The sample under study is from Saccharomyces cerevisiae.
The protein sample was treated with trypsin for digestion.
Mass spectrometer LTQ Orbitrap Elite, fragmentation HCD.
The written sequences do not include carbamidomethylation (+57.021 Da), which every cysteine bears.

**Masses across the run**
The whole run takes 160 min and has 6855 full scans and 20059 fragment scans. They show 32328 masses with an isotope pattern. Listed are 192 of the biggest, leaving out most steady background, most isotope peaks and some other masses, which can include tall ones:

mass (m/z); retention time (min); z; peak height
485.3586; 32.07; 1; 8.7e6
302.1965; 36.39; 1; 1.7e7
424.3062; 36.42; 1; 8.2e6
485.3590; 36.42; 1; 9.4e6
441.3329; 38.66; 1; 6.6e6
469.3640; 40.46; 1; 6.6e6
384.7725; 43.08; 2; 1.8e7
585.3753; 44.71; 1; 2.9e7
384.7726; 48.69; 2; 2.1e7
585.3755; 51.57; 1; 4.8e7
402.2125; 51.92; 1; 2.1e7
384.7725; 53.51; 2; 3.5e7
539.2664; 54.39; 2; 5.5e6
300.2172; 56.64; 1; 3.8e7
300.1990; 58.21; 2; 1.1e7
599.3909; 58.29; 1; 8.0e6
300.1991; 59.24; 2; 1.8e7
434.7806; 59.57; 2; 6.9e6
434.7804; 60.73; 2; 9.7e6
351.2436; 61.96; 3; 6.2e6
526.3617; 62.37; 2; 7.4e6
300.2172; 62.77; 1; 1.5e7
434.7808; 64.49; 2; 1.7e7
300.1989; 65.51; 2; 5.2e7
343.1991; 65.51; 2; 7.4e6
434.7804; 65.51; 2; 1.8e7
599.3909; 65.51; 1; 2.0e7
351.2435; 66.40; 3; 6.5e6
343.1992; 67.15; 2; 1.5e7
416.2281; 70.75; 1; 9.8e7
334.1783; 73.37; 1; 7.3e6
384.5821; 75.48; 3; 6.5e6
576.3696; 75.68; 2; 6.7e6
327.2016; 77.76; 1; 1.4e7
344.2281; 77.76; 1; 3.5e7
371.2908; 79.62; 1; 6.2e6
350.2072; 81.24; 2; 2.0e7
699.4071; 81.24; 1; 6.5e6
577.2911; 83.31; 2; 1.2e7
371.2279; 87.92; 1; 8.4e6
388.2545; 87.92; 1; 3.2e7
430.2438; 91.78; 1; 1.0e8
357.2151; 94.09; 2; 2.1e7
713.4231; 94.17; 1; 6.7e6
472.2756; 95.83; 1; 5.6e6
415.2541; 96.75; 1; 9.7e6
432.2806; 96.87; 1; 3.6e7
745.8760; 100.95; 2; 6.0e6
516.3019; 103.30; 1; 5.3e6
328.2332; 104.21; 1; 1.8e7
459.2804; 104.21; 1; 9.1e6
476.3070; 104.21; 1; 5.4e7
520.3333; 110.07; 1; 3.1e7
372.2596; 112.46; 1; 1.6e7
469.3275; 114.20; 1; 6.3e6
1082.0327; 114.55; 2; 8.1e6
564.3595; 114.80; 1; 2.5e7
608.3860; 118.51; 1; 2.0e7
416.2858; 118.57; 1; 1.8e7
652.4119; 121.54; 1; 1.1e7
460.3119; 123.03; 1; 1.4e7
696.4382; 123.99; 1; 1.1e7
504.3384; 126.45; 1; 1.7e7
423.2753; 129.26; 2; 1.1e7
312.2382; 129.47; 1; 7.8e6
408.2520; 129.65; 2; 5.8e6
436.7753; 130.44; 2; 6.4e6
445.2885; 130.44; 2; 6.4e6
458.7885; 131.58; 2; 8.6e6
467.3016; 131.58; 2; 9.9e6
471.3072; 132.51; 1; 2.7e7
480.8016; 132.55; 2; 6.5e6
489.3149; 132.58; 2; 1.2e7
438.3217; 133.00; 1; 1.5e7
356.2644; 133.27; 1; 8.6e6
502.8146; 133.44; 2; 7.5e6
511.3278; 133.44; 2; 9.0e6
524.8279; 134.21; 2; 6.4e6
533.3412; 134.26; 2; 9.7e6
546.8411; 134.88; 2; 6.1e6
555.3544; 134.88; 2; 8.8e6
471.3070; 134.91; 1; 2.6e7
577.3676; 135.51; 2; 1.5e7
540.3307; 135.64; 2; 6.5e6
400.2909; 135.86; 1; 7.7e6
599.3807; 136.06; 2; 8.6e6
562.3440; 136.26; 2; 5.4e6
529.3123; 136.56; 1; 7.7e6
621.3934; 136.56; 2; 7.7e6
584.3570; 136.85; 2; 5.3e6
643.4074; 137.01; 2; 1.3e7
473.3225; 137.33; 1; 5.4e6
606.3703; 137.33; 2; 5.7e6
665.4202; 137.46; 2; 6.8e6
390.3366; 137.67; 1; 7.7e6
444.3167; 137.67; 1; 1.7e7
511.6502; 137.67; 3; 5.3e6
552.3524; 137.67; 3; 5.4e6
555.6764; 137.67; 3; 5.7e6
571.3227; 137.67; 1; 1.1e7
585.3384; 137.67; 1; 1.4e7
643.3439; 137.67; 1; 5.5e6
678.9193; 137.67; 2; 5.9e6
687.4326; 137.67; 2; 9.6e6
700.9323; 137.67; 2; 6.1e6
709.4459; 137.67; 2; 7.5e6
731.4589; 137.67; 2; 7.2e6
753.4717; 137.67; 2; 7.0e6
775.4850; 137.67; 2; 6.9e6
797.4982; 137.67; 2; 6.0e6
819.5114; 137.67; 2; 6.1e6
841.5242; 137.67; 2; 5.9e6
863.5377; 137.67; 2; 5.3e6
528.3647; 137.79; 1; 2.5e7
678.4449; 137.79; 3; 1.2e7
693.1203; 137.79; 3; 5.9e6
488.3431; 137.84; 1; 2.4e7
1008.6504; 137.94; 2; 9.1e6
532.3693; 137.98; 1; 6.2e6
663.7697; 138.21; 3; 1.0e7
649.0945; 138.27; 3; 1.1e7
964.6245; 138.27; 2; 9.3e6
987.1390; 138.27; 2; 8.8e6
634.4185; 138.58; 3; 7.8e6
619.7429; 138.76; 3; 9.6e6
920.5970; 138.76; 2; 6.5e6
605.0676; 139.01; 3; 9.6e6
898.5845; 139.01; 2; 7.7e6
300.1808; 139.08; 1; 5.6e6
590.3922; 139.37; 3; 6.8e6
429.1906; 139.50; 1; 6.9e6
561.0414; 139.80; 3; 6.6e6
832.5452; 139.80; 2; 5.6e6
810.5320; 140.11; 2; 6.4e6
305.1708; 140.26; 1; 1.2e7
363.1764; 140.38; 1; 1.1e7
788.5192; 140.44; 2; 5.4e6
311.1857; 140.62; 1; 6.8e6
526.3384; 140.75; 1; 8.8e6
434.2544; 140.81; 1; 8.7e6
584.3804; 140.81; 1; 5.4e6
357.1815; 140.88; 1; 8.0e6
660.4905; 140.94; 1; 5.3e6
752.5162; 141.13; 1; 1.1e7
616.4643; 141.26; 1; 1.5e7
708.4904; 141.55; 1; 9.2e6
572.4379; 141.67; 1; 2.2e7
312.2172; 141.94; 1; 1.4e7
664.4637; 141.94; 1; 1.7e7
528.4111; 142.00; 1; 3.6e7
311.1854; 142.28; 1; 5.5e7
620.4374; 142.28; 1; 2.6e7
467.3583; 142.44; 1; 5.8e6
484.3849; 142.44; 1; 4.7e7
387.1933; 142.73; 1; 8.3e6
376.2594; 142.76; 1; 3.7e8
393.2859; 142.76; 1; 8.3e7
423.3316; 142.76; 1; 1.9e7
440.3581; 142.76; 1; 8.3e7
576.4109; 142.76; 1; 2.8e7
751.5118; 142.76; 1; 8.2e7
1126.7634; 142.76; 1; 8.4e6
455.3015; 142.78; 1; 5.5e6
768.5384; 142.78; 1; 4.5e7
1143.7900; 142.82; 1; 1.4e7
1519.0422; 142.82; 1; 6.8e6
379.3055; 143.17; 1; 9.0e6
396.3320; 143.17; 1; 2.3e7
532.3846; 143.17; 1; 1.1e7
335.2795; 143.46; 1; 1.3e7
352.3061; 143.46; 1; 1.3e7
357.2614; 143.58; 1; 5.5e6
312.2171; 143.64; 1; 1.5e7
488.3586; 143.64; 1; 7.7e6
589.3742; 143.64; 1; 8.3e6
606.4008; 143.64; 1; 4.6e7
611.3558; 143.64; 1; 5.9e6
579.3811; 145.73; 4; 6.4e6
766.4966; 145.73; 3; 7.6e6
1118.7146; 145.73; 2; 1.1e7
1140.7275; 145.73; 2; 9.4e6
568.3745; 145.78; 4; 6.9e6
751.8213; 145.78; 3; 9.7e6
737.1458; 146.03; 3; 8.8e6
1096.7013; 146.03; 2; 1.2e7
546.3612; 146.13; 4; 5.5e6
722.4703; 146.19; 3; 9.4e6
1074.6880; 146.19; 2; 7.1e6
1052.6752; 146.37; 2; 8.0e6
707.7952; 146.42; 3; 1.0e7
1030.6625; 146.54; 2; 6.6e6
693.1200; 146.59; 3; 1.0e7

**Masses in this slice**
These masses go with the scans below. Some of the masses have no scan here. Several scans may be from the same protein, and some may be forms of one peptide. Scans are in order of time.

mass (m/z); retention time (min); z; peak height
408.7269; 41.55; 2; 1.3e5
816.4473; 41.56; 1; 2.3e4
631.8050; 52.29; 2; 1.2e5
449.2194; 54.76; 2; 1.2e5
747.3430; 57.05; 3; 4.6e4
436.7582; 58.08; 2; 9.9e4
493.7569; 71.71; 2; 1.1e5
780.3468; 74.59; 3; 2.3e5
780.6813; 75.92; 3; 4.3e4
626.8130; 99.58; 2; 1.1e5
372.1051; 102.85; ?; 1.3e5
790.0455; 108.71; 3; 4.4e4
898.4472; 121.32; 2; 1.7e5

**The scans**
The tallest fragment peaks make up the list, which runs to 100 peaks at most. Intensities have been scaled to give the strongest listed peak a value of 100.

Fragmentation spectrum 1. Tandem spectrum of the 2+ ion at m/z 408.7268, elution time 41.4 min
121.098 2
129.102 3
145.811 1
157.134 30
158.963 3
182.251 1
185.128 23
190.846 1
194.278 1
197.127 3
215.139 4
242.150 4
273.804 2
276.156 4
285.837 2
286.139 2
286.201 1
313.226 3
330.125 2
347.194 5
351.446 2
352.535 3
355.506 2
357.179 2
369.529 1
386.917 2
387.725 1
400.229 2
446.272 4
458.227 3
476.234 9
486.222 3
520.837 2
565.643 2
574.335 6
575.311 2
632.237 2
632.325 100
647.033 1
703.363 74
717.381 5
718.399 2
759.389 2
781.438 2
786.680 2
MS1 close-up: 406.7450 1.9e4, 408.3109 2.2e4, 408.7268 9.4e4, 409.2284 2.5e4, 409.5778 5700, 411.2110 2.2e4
Possible peptides:
1) LAGVEAEK | 99%
Assignments: {"y6": 632.325, "y7": 703.363, "a2": 157.134, "b2": 185.128, "y4": 476.234, "y3": 347.194, "b3": 242.150, "y2": 276.156, "y1-H2O": 129.102, "y4-H2O": 458.227, "internal AGVE": 357.179, "internal GVE": 286.139}

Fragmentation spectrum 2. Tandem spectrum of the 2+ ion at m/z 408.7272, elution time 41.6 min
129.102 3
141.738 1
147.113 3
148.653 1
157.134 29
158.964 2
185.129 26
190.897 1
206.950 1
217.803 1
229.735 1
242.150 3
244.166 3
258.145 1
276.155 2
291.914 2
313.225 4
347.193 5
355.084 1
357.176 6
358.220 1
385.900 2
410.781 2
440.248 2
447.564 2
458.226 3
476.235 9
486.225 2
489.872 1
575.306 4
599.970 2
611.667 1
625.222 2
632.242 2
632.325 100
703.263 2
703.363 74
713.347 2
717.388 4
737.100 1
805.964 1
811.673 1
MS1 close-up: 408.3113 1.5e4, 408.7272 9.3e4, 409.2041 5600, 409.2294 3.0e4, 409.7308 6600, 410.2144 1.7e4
The same precursor as scan 1 and at about the same time. Recurring here: scan 1's b2, b3, y2, y3, y4, y6 and y7.
Possible peptides:
1) LAGVEAEK | 99%
Assignments: {"y6": 632.325, "y7": 703.363, "a2": 157.134, "b2": 185.129, "y4": 476.235, "internal AGVE": 357.176, "y3": 347.193, "y5": 575.306, "y1-H2O": 129.102, "y1": 147.113, "b3": 242.150, "y4-H2O": 458.226, "y2": 276.155, "y2-H2O": 258.145}

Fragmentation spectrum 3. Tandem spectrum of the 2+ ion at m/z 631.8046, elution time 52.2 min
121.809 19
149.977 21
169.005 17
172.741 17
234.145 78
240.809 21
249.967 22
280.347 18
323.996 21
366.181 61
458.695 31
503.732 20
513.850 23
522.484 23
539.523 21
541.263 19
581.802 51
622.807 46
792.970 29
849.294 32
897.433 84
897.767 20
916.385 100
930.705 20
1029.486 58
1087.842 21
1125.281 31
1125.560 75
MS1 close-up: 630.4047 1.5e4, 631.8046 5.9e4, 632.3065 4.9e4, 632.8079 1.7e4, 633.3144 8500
Possible peptides:
1) HK(succ)DGTNYLSK | 90%
Assignments: {"b7": 916.385, "y8": 897.433, "y2": 234.145, "y9": 1125.560, "b2": 366.181, "b8": 1029.486, "parent-H2O(2+)": 622.807, "b7(2+)": 458.695}

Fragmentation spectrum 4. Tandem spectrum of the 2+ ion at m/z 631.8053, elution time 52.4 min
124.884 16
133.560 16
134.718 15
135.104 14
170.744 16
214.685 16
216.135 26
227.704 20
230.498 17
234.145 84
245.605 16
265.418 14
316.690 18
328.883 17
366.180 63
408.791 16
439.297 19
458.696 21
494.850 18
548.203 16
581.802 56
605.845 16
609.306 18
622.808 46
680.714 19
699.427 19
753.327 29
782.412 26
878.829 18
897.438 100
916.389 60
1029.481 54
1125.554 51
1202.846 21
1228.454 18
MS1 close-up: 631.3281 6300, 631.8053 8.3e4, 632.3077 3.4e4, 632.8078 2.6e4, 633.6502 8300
The same precursor as scan 3 and at about the same time. Shared peaks include scan 3's b2, b7, b7(2+), b8, y2, y8 and y9.
Possible peptides:
1) HK(succ)DGTNYLSK | 99%
Assignments: {"y8": 897.438, "y2": 234.145, "b2": 366.180, "b7": 916.389, "b8": 1029.481, "y9": 1125.554, "parent-H2O(2+)": 622.808, "b6": 753.327, "y7": 782.412, "y2-H2O": 216.135, "b7(2+)": 458.696}

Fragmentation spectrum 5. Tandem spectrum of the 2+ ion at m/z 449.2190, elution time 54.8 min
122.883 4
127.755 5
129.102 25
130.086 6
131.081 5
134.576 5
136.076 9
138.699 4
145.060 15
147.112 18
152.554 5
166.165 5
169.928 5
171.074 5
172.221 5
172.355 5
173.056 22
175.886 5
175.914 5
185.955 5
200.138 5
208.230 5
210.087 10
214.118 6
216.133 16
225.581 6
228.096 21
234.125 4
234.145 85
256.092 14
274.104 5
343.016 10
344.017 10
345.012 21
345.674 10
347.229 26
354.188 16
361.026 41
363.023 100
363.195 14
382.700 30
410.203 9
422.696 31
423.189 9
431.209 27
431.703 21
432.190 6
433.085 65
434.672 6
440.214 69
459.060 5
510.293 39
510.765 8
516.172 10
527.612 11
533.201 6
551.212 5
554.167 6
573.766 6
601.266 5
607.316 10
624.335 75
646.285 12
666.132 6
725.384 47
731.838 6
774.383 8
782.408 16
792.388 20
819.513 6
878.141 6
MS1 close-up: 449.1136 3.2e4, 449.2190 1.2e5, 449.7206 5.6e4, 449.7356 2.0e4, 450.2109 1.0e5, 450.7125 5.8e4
Compared with scan 4, this peptide measures about 365.17 Da lighter. Shared peaks include scan 4's y2 and y7. Moved by the same mass: that scan's b7 to 551.212 (b5 here).
Possible peptides:
1) DGTNYLSK | 99%
Assignments: {"y2": 234.145, "y5": 624.335, "parent-H2O(2+)": 440.214, "y6": 725.384, "y4": 510.293, "y7-H2O(2+)": 382.700, "y3": 347.229, "y1-H2O": 129.102, "b2": 173.056, "y1": 147.112, "y7": 782.408, "y6-H2O(2+)": 354.188, "y2-H2O": 216.133, "a2": 145.060, "b3-H2O": 256.092, "y6(2+)": 363.195, "b6-H2O": 646.285, "y5-NH3": 607.316, "immonium Y": 136.076, "b5-H2O": 533.201, "y1-NH3": 130.086, "b3": 274.104, "b5": 551.212}

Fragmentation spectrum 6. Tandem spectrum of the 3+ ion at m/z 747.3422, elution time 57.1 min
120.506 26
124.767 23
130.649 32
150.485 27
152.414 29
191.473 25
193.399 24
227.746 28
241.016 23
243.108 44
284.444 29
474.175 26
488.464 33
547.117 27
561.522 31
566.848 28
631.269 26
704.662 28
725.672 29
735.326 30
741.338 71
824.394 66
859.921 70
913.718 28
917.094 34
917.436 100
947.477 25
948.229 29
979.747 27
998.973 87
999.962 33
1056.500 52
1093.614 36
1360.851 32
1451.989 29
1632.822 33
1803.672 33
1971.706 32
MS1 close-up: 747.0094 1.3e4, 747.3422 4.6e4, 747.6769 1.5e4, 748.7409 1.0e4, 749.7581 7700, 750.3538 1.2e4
Possible peptides:
1) GANYDAEEM(ox)AHDDKPLYKR as its M+1 isotope | 60%
Assignments: {"y15(2+)": 917.436, "y16(2+)": 998.973, "parent-NH3(3+)": 741.338, "y14(2+)": 859.921, "y13(2+)": 824.394, "b3": 243.108}

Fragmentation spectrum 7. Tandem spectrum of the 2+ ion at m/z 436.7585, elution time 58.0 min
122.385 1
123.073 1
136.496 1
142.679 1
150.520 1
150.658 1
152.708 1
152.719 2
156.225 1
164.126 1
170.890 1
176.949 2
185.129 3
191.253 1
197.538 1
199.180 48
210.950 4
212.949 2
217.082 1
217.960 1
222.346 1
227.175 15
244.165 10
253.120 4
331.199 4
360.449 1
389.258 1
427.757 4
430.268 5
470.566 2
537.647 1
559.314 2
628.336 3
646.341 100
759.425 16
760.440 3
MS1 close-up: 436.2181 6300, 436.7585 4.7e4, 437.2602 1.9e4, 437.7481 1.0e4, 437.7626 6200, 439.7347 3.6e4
Possible peptides:
1) LISEVSPK | 99%
Assignments: {"y6": 646.341, "a2": 199.180, "y7": 759.425, "b2": 227.175, "y2": 244.165, "y4": 430.268, "y3": 331.199, "parent-H2O(2+)": 427.757, "y6-H2O": 628.336, "y5": 559.314, "internal SE": 217.082}

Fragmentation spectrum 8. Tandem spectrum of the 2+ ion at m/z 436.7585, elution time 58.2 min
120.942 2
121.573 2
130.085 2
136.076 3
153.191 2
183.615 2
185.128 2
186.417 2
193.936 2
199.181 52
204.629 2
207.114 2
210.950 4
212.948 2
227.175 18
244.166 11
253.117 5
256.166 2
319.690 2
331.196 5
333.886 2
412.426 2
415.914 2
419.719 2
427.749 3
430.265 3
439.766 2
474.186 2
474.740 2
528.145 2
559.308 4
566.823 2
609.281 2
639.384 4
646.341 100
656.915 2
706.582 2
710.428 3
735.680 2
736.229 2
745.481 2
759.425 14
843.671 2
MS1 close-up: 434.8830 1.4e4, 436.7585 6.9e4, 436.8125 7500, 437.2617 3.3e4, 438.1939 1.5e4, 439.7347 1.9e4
The same precursor as scan 7 and at about the same time. The peaks in common include that scan's b2, y2, y3, y4, y5, y6 and y7.
Possible peptides:
1) LISEVSPK | 99%
Assignments: {"y6": 646.341, "a2": 199.181, "b2": 227.175, "y7": 759.425, "y2": 244.166, "y3": 331.196, "y5": 559.308, "parent-H2O(2+)": 427.749, "y4": 430.265, "y1-NH3": 130.085}

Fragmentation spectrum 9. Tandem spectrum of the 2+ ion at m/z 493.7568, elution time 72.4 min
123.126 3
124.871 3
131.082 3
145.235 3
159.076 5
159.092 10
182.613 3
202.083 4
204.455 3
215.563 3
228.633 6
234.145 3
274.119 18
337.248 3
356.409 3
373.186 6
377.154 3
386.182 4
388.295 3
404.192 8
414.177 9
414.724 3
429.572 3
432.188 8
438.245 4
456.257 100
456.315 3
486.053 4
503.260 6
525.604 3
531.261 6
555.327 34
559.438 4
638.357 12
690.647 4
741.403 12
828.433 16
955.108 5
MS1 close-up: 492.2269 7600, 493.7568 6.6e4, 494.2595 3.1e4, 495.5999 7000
Possible peptides:
1) SASWVPPSR | 99%
Assignments: {"y4": 456.257, "y5": 555.327, "internal SW": 274.119, "y7": 828.433, "y6": 741.403, "immonium W": 159.092, "b4-H2O": 414.177, "a4": 404.192, "b4": 432.188, "y4(2+)": 228.633, "b5": 531.261, "internal SWV": 373.186, "a5": 503.260, "b2": 159.076, "y4-H2O": 438.245, "a2": 131.082, "y7(2+)": 414.724}

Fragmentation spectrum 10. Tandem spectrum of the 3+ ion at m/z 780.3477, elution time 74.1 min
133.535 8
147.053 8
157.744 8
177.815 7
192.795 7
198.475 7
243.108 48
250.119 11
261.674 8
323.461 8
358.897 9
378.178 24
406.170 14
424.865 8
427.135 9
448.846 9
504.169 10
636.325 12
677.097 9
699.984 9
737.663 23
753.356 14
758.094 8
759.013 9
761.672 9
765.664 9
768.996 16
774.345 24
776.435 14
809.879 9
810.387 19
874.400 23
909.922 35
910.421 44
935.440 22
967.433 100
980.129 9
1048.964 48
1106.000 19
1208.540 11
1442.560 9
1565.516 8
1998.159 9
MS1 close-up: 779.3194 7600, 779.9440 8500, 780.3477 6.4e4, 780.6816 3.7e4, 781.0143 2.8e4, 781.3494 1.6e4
Possible peptides:
1) GANYDAEEM(ox)AHDDKPLYK(succ)R | 90%
Assignments: {"y15(2+)": 967.433, "y16(2+)": 1048.964, "b3": 243.108, "y14(2+) isotope": 910.421, "y14(2+)": 909.922, "a4": 378.178, "parent-H2O(3+)": 774.345, "y13(2+)": 874.400, "y17(3+)": 737.663, "y15-CH4SO(2+)": 935.440, "y17(2+)": 1106.000, "b4": 406.170, "y5": 776.435, "y9(2+)": 636.325, "b5-NH3": 504.169, "y12(2+)": 809.879, "parent-CH4SO(3+)": 759.013}

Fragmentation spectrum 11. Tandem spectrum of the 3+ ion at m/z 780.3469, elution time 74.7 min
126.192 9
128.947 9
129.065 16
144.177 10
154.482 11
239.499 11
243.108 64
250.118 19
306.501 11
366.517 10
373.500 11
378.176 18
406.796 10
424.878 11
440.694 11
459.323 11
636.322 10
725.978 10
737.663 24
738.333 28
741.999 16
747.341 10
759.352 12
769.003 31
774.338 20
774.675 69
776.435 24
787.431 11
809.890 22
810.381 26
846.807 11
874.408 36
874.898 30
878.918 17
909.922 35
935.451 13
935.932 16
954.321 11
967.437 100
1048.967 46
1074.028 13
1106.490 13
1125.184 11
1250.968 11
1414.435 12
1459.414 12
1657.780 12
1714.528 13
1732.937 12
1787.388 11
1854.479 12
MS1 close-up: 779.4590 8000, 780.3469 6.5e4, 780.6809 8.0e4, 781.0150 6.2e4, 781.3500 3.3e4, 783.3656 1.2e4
Same precursor as scan 10. Recurring here: that scan's y5, y9(2+), y12(2+), y13(2+), y14(2+), y15(2+), y16(2+) and y17(3+).
Possible peptides:
1) GANYDAEEM(ox)AHDDKPLYK(succ)R | 90%
Assignments: {"y15(2+)": 967.437, "parent-NH3(3+)": 774.675, "b3": 243.108, "y16(2+)": 1048.967, "y13(2+)": 874.408, "y14(2+)": 909.922, "y5": 776.435, "y17(3+)": 737.663, "y12(2+)": 809.890, "parent-H2O(3+)": 774.338, "b2": 129.065, "y9(2+)": 636.322}

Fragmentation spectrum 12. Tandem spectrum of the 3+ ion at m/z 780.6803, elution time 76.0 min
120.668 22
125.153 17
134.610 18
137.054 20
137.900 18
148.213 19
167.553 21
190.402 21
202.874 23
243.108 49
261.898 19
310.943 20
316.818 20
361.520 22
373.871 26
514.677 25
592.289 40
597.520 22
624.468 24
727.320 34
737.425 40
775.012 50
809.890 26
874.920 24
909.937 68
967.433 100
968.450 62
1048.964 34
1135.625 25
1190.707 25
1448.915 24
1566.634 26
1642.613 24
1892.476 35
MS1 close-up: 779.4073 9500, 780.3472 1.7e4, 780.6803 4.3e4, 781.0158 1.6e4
Possible peptides:
1) GANYDAEEM(ox)AHDDKPLYK(succ)R as its M+1 isotope | 25%
2) GANYDAEEM(ox)AHDDK(succ)PLYKR as its M+1 isotope | 10%
These differ only in where the modification sits.
Assignments under the best match: {"y15(2+)": 967.433, "y14(2+)": 909.937, "b3": 243.108, "y16(2+)": 1048.964, "y12(2+)": 809.890, "b15-H2O": 1642.613}

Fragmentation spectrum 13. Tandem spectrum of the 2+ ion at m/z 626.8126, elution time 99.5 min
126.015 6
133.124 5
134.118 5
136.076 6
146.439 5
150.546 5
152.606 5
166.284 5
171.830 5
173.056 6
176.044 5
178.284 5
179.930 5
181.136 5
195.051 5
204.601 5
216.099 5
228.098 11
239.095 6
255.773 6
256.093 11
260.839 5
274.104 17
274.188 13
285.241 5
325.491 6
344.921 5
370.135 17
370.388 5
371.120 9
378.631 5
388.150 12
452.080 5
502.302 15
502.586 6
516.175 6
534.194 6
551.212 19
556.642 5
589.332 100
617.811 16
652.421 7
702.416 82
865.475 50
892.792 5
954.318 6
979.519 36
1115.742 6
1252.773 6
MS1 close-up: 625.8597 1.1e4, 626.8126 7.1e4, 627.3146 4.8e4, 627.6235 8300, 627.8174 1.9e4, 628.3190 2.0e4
Relative to scan 5, the neutral mass is about 355.19 Da heavier. Shared peaks include scan 5's b2, b3 and b5. Shifted by that mass: scan 5's y1 to 502.302 (y3 here), y2 to 589.332 (y4 here), y3 to 702.416 (y5 here), y4 to 865.475 (y6 here), y5 to 979.519 (y7 here).
Possible peptides:
1) DGTNYLSK(succ)VR | 99%
Assignments: {"y4": 589.332, "y5": 702.416, "y6": 865.475, "y7": 979.519, "b5": 551.212, "b3": 274.104, "b4-H2O": 370.135, "parent-H2O(2+)": 617.811, "y3": 502.302, "y2": 274.188, "b4": 388.150, "b3-H2O": 256.093, "b4-NH3": 371.120, "immonium Y": 136.076, "b2": 173.056, "internal TN": 216.099}

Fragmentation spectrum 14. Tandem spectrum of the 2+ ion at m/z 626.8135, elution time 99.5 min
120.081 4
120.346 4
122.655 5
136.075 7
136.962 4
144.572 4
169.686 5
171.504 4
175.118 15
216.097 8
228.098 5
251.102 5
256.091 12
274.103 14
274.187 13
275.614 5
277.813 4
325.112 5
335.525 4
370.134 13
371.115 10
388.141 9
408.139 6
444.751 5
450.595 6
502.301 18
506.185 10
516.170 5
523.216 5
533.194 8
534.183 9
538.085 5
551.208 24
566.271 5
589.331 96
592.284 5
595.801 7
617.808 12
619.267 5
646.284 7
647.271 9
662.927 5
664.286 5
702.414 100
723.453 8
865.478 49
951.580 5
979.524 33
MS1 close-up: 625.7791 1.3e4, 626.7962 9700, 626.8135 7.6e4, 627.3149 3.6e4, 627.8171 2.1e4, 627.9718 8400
The same precursor as scan 13 and at about the same time. Recurring here: scan 13's b4, b5, y2, y3, y4, y5, y6 and y7.
Possible peptides:
1) DGTNYLSK(succ)VR | 99%
Assignments: {"y5": 702.414, "y4": 589.331, "y6": 865.478, "y7": 979.524, "b5": 551.208, "y3": 502.301, "y1": 175.118, "b3": 274.103, "b4-H2O": 370.134, "y2": 274.187, "parent-H2O(2+)": 617.808, "b3-H2O": 256.091, "b4-NH3": 371.115, "b4": 388.141, "b6-NH3": 647.271, "b5-NH3": 534.183, "internal TN": 216.097, "b5-H2O": 533.194, "b6-H2O": 646.284, "immonium Y": 136.075, "b6": 664.286, "a5": 523.216}

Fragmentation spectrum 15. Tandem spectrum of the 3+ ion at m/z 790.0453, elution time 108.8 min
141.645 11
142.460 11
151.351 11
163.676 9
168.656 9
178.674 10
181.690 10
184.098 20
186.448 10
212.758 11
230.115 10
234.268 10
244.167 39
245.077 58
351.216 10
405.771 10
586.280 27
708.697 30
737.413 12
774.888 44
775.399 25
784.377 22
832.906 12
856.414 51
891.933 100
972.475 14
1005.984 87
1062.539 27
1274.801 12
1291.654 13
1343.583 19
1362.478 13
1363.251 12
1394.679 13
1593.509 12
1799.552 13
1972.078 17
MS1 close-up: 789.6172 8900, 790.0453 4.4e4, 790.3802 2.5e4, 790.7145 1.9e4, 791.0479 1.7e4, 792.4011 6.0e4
Possible peptides:
1) DEIK(succ)AYGEGEEHEPVVEIPK | 90%
Assignments: {"y16(2+)": 891.933, "y17(2+)": 1005.984, "b2": 245.077, "y15(2+)": 856.414, "y14(2+)": 774.888, "y2": 244.167, "y18(2+)": 1062.539, "b4": 586.280, "parent-NH3(3+)": 784.377}

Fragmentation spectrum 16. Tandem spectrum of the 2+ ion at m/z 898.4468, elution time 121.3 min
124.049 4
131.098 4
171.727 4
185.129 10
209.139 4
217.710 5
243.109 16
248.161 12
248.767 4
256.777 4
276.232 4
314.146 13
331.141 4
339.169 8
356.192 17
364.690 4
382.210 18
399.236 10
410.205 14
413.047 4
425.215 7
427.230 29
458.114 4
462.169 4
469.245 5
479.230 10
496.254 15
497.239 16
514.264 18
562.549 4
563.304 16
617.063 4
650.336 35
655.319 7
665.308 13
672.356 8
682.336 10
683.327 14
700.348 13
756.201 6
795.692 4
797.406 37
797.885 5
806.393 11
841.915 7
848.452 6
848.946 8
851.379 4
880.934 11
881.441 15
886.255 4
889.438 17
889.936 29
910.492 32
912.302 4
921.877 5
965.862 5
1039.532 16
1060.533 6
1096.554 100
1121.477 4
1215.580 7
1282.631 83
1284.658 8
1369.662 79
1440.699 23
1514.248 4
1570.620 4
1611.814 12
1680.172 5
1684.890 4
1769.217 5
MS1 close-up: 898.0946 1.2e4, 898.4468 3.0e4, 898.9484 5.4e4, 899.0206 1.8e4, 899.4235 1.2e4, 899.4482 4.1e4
Possible peptides:
1) LAGNASWGELFSSK(succ)TK | 98%
Assignments: {"y9": 1096.554, "y10": 1282.631, "y11": 1369.662, "y6": 797.406, "y5": 650.336, "y7": 910.492, "b5": 427.230, "parent-NH3(2+)": 889.936, "y12": 1440.699, "b6": 514.264, "b4": 356.192, "parent-H2O(2+)": 889.438, "y4": 563.304, "y8": 1039.532, "b6-NH3": 497.239, "internal AGN": 243.109, "b6-H2O": 496.254, "b5-NH3": 410.205, "internal AGNA": 314.146, "b7": 700.348, "y2": 248.161, "y14(2+)": 806.393, "a5": 399.236, "b2": 185.129, "b7-H2O": 682.336, "b4-NH3": 339.169, "b12-H2O": 1215.580, "y15(2+)": 841.915, "internal SWG": 331.141}

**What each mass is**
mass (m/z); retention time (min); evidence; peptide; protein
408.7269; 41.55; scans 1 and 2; LAGVEAEK; HXT6 (or a close relative)
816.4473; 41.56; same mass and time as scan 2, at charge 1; LAGVEAEK; HXT6 (or a close relative)
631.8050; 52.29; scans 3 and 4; HK(succ)DGTNYLSK; HXT6 (or a close relative)
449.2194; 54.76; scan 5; DGTNYLSK; HXT6 (or a close relative)
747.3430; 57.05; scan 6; GANYDAEEM(ox)AHDDKPLYKR as its M+1 isotope (uncertain); HXT6, if the peptide is right
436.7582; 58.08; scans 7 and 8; LISEVSPK; HXT6 (or a close relative)
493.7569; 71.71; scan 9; SASWVPPSR; HXT6 (or a close relative)
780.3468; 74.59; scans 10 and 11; GANYDAEEM(ox)AHDDKPLYK(succ)R; HXT6
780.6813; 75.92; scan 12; GANYDAEEM(ox)AHDDKPLYK(succ)R as its M+1 isotope (only a guess); HXT6, if the peptide is right
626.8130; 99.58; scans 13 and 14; DGTNYLSK(succ)VR; HXT6 (or a close relative)
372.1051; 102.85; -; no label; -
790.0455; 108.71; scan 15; DEIK(succ)AYGEGEEHEPVVEIPK; HXT6 (or a close relative)
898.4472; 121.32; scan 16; LAGNASWGELFSSK(succ)TK; HXT6 (or a close relative)

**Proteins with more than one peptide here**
- Scans 1, 2, 3, 4, 5, 7, 8, 9, 10, 11, 13, 14, 15 and 16: 9 peptides of High-affinity hexose transporter HXT6 (HXT6, P39003). These scans cover residues 37-56, 103-114, 191-198, 297-320, 537-545 and 547-565 of its 570 residues. 8 of the peptides could also come from a close relative. Scans 6 and 12 may belong here too.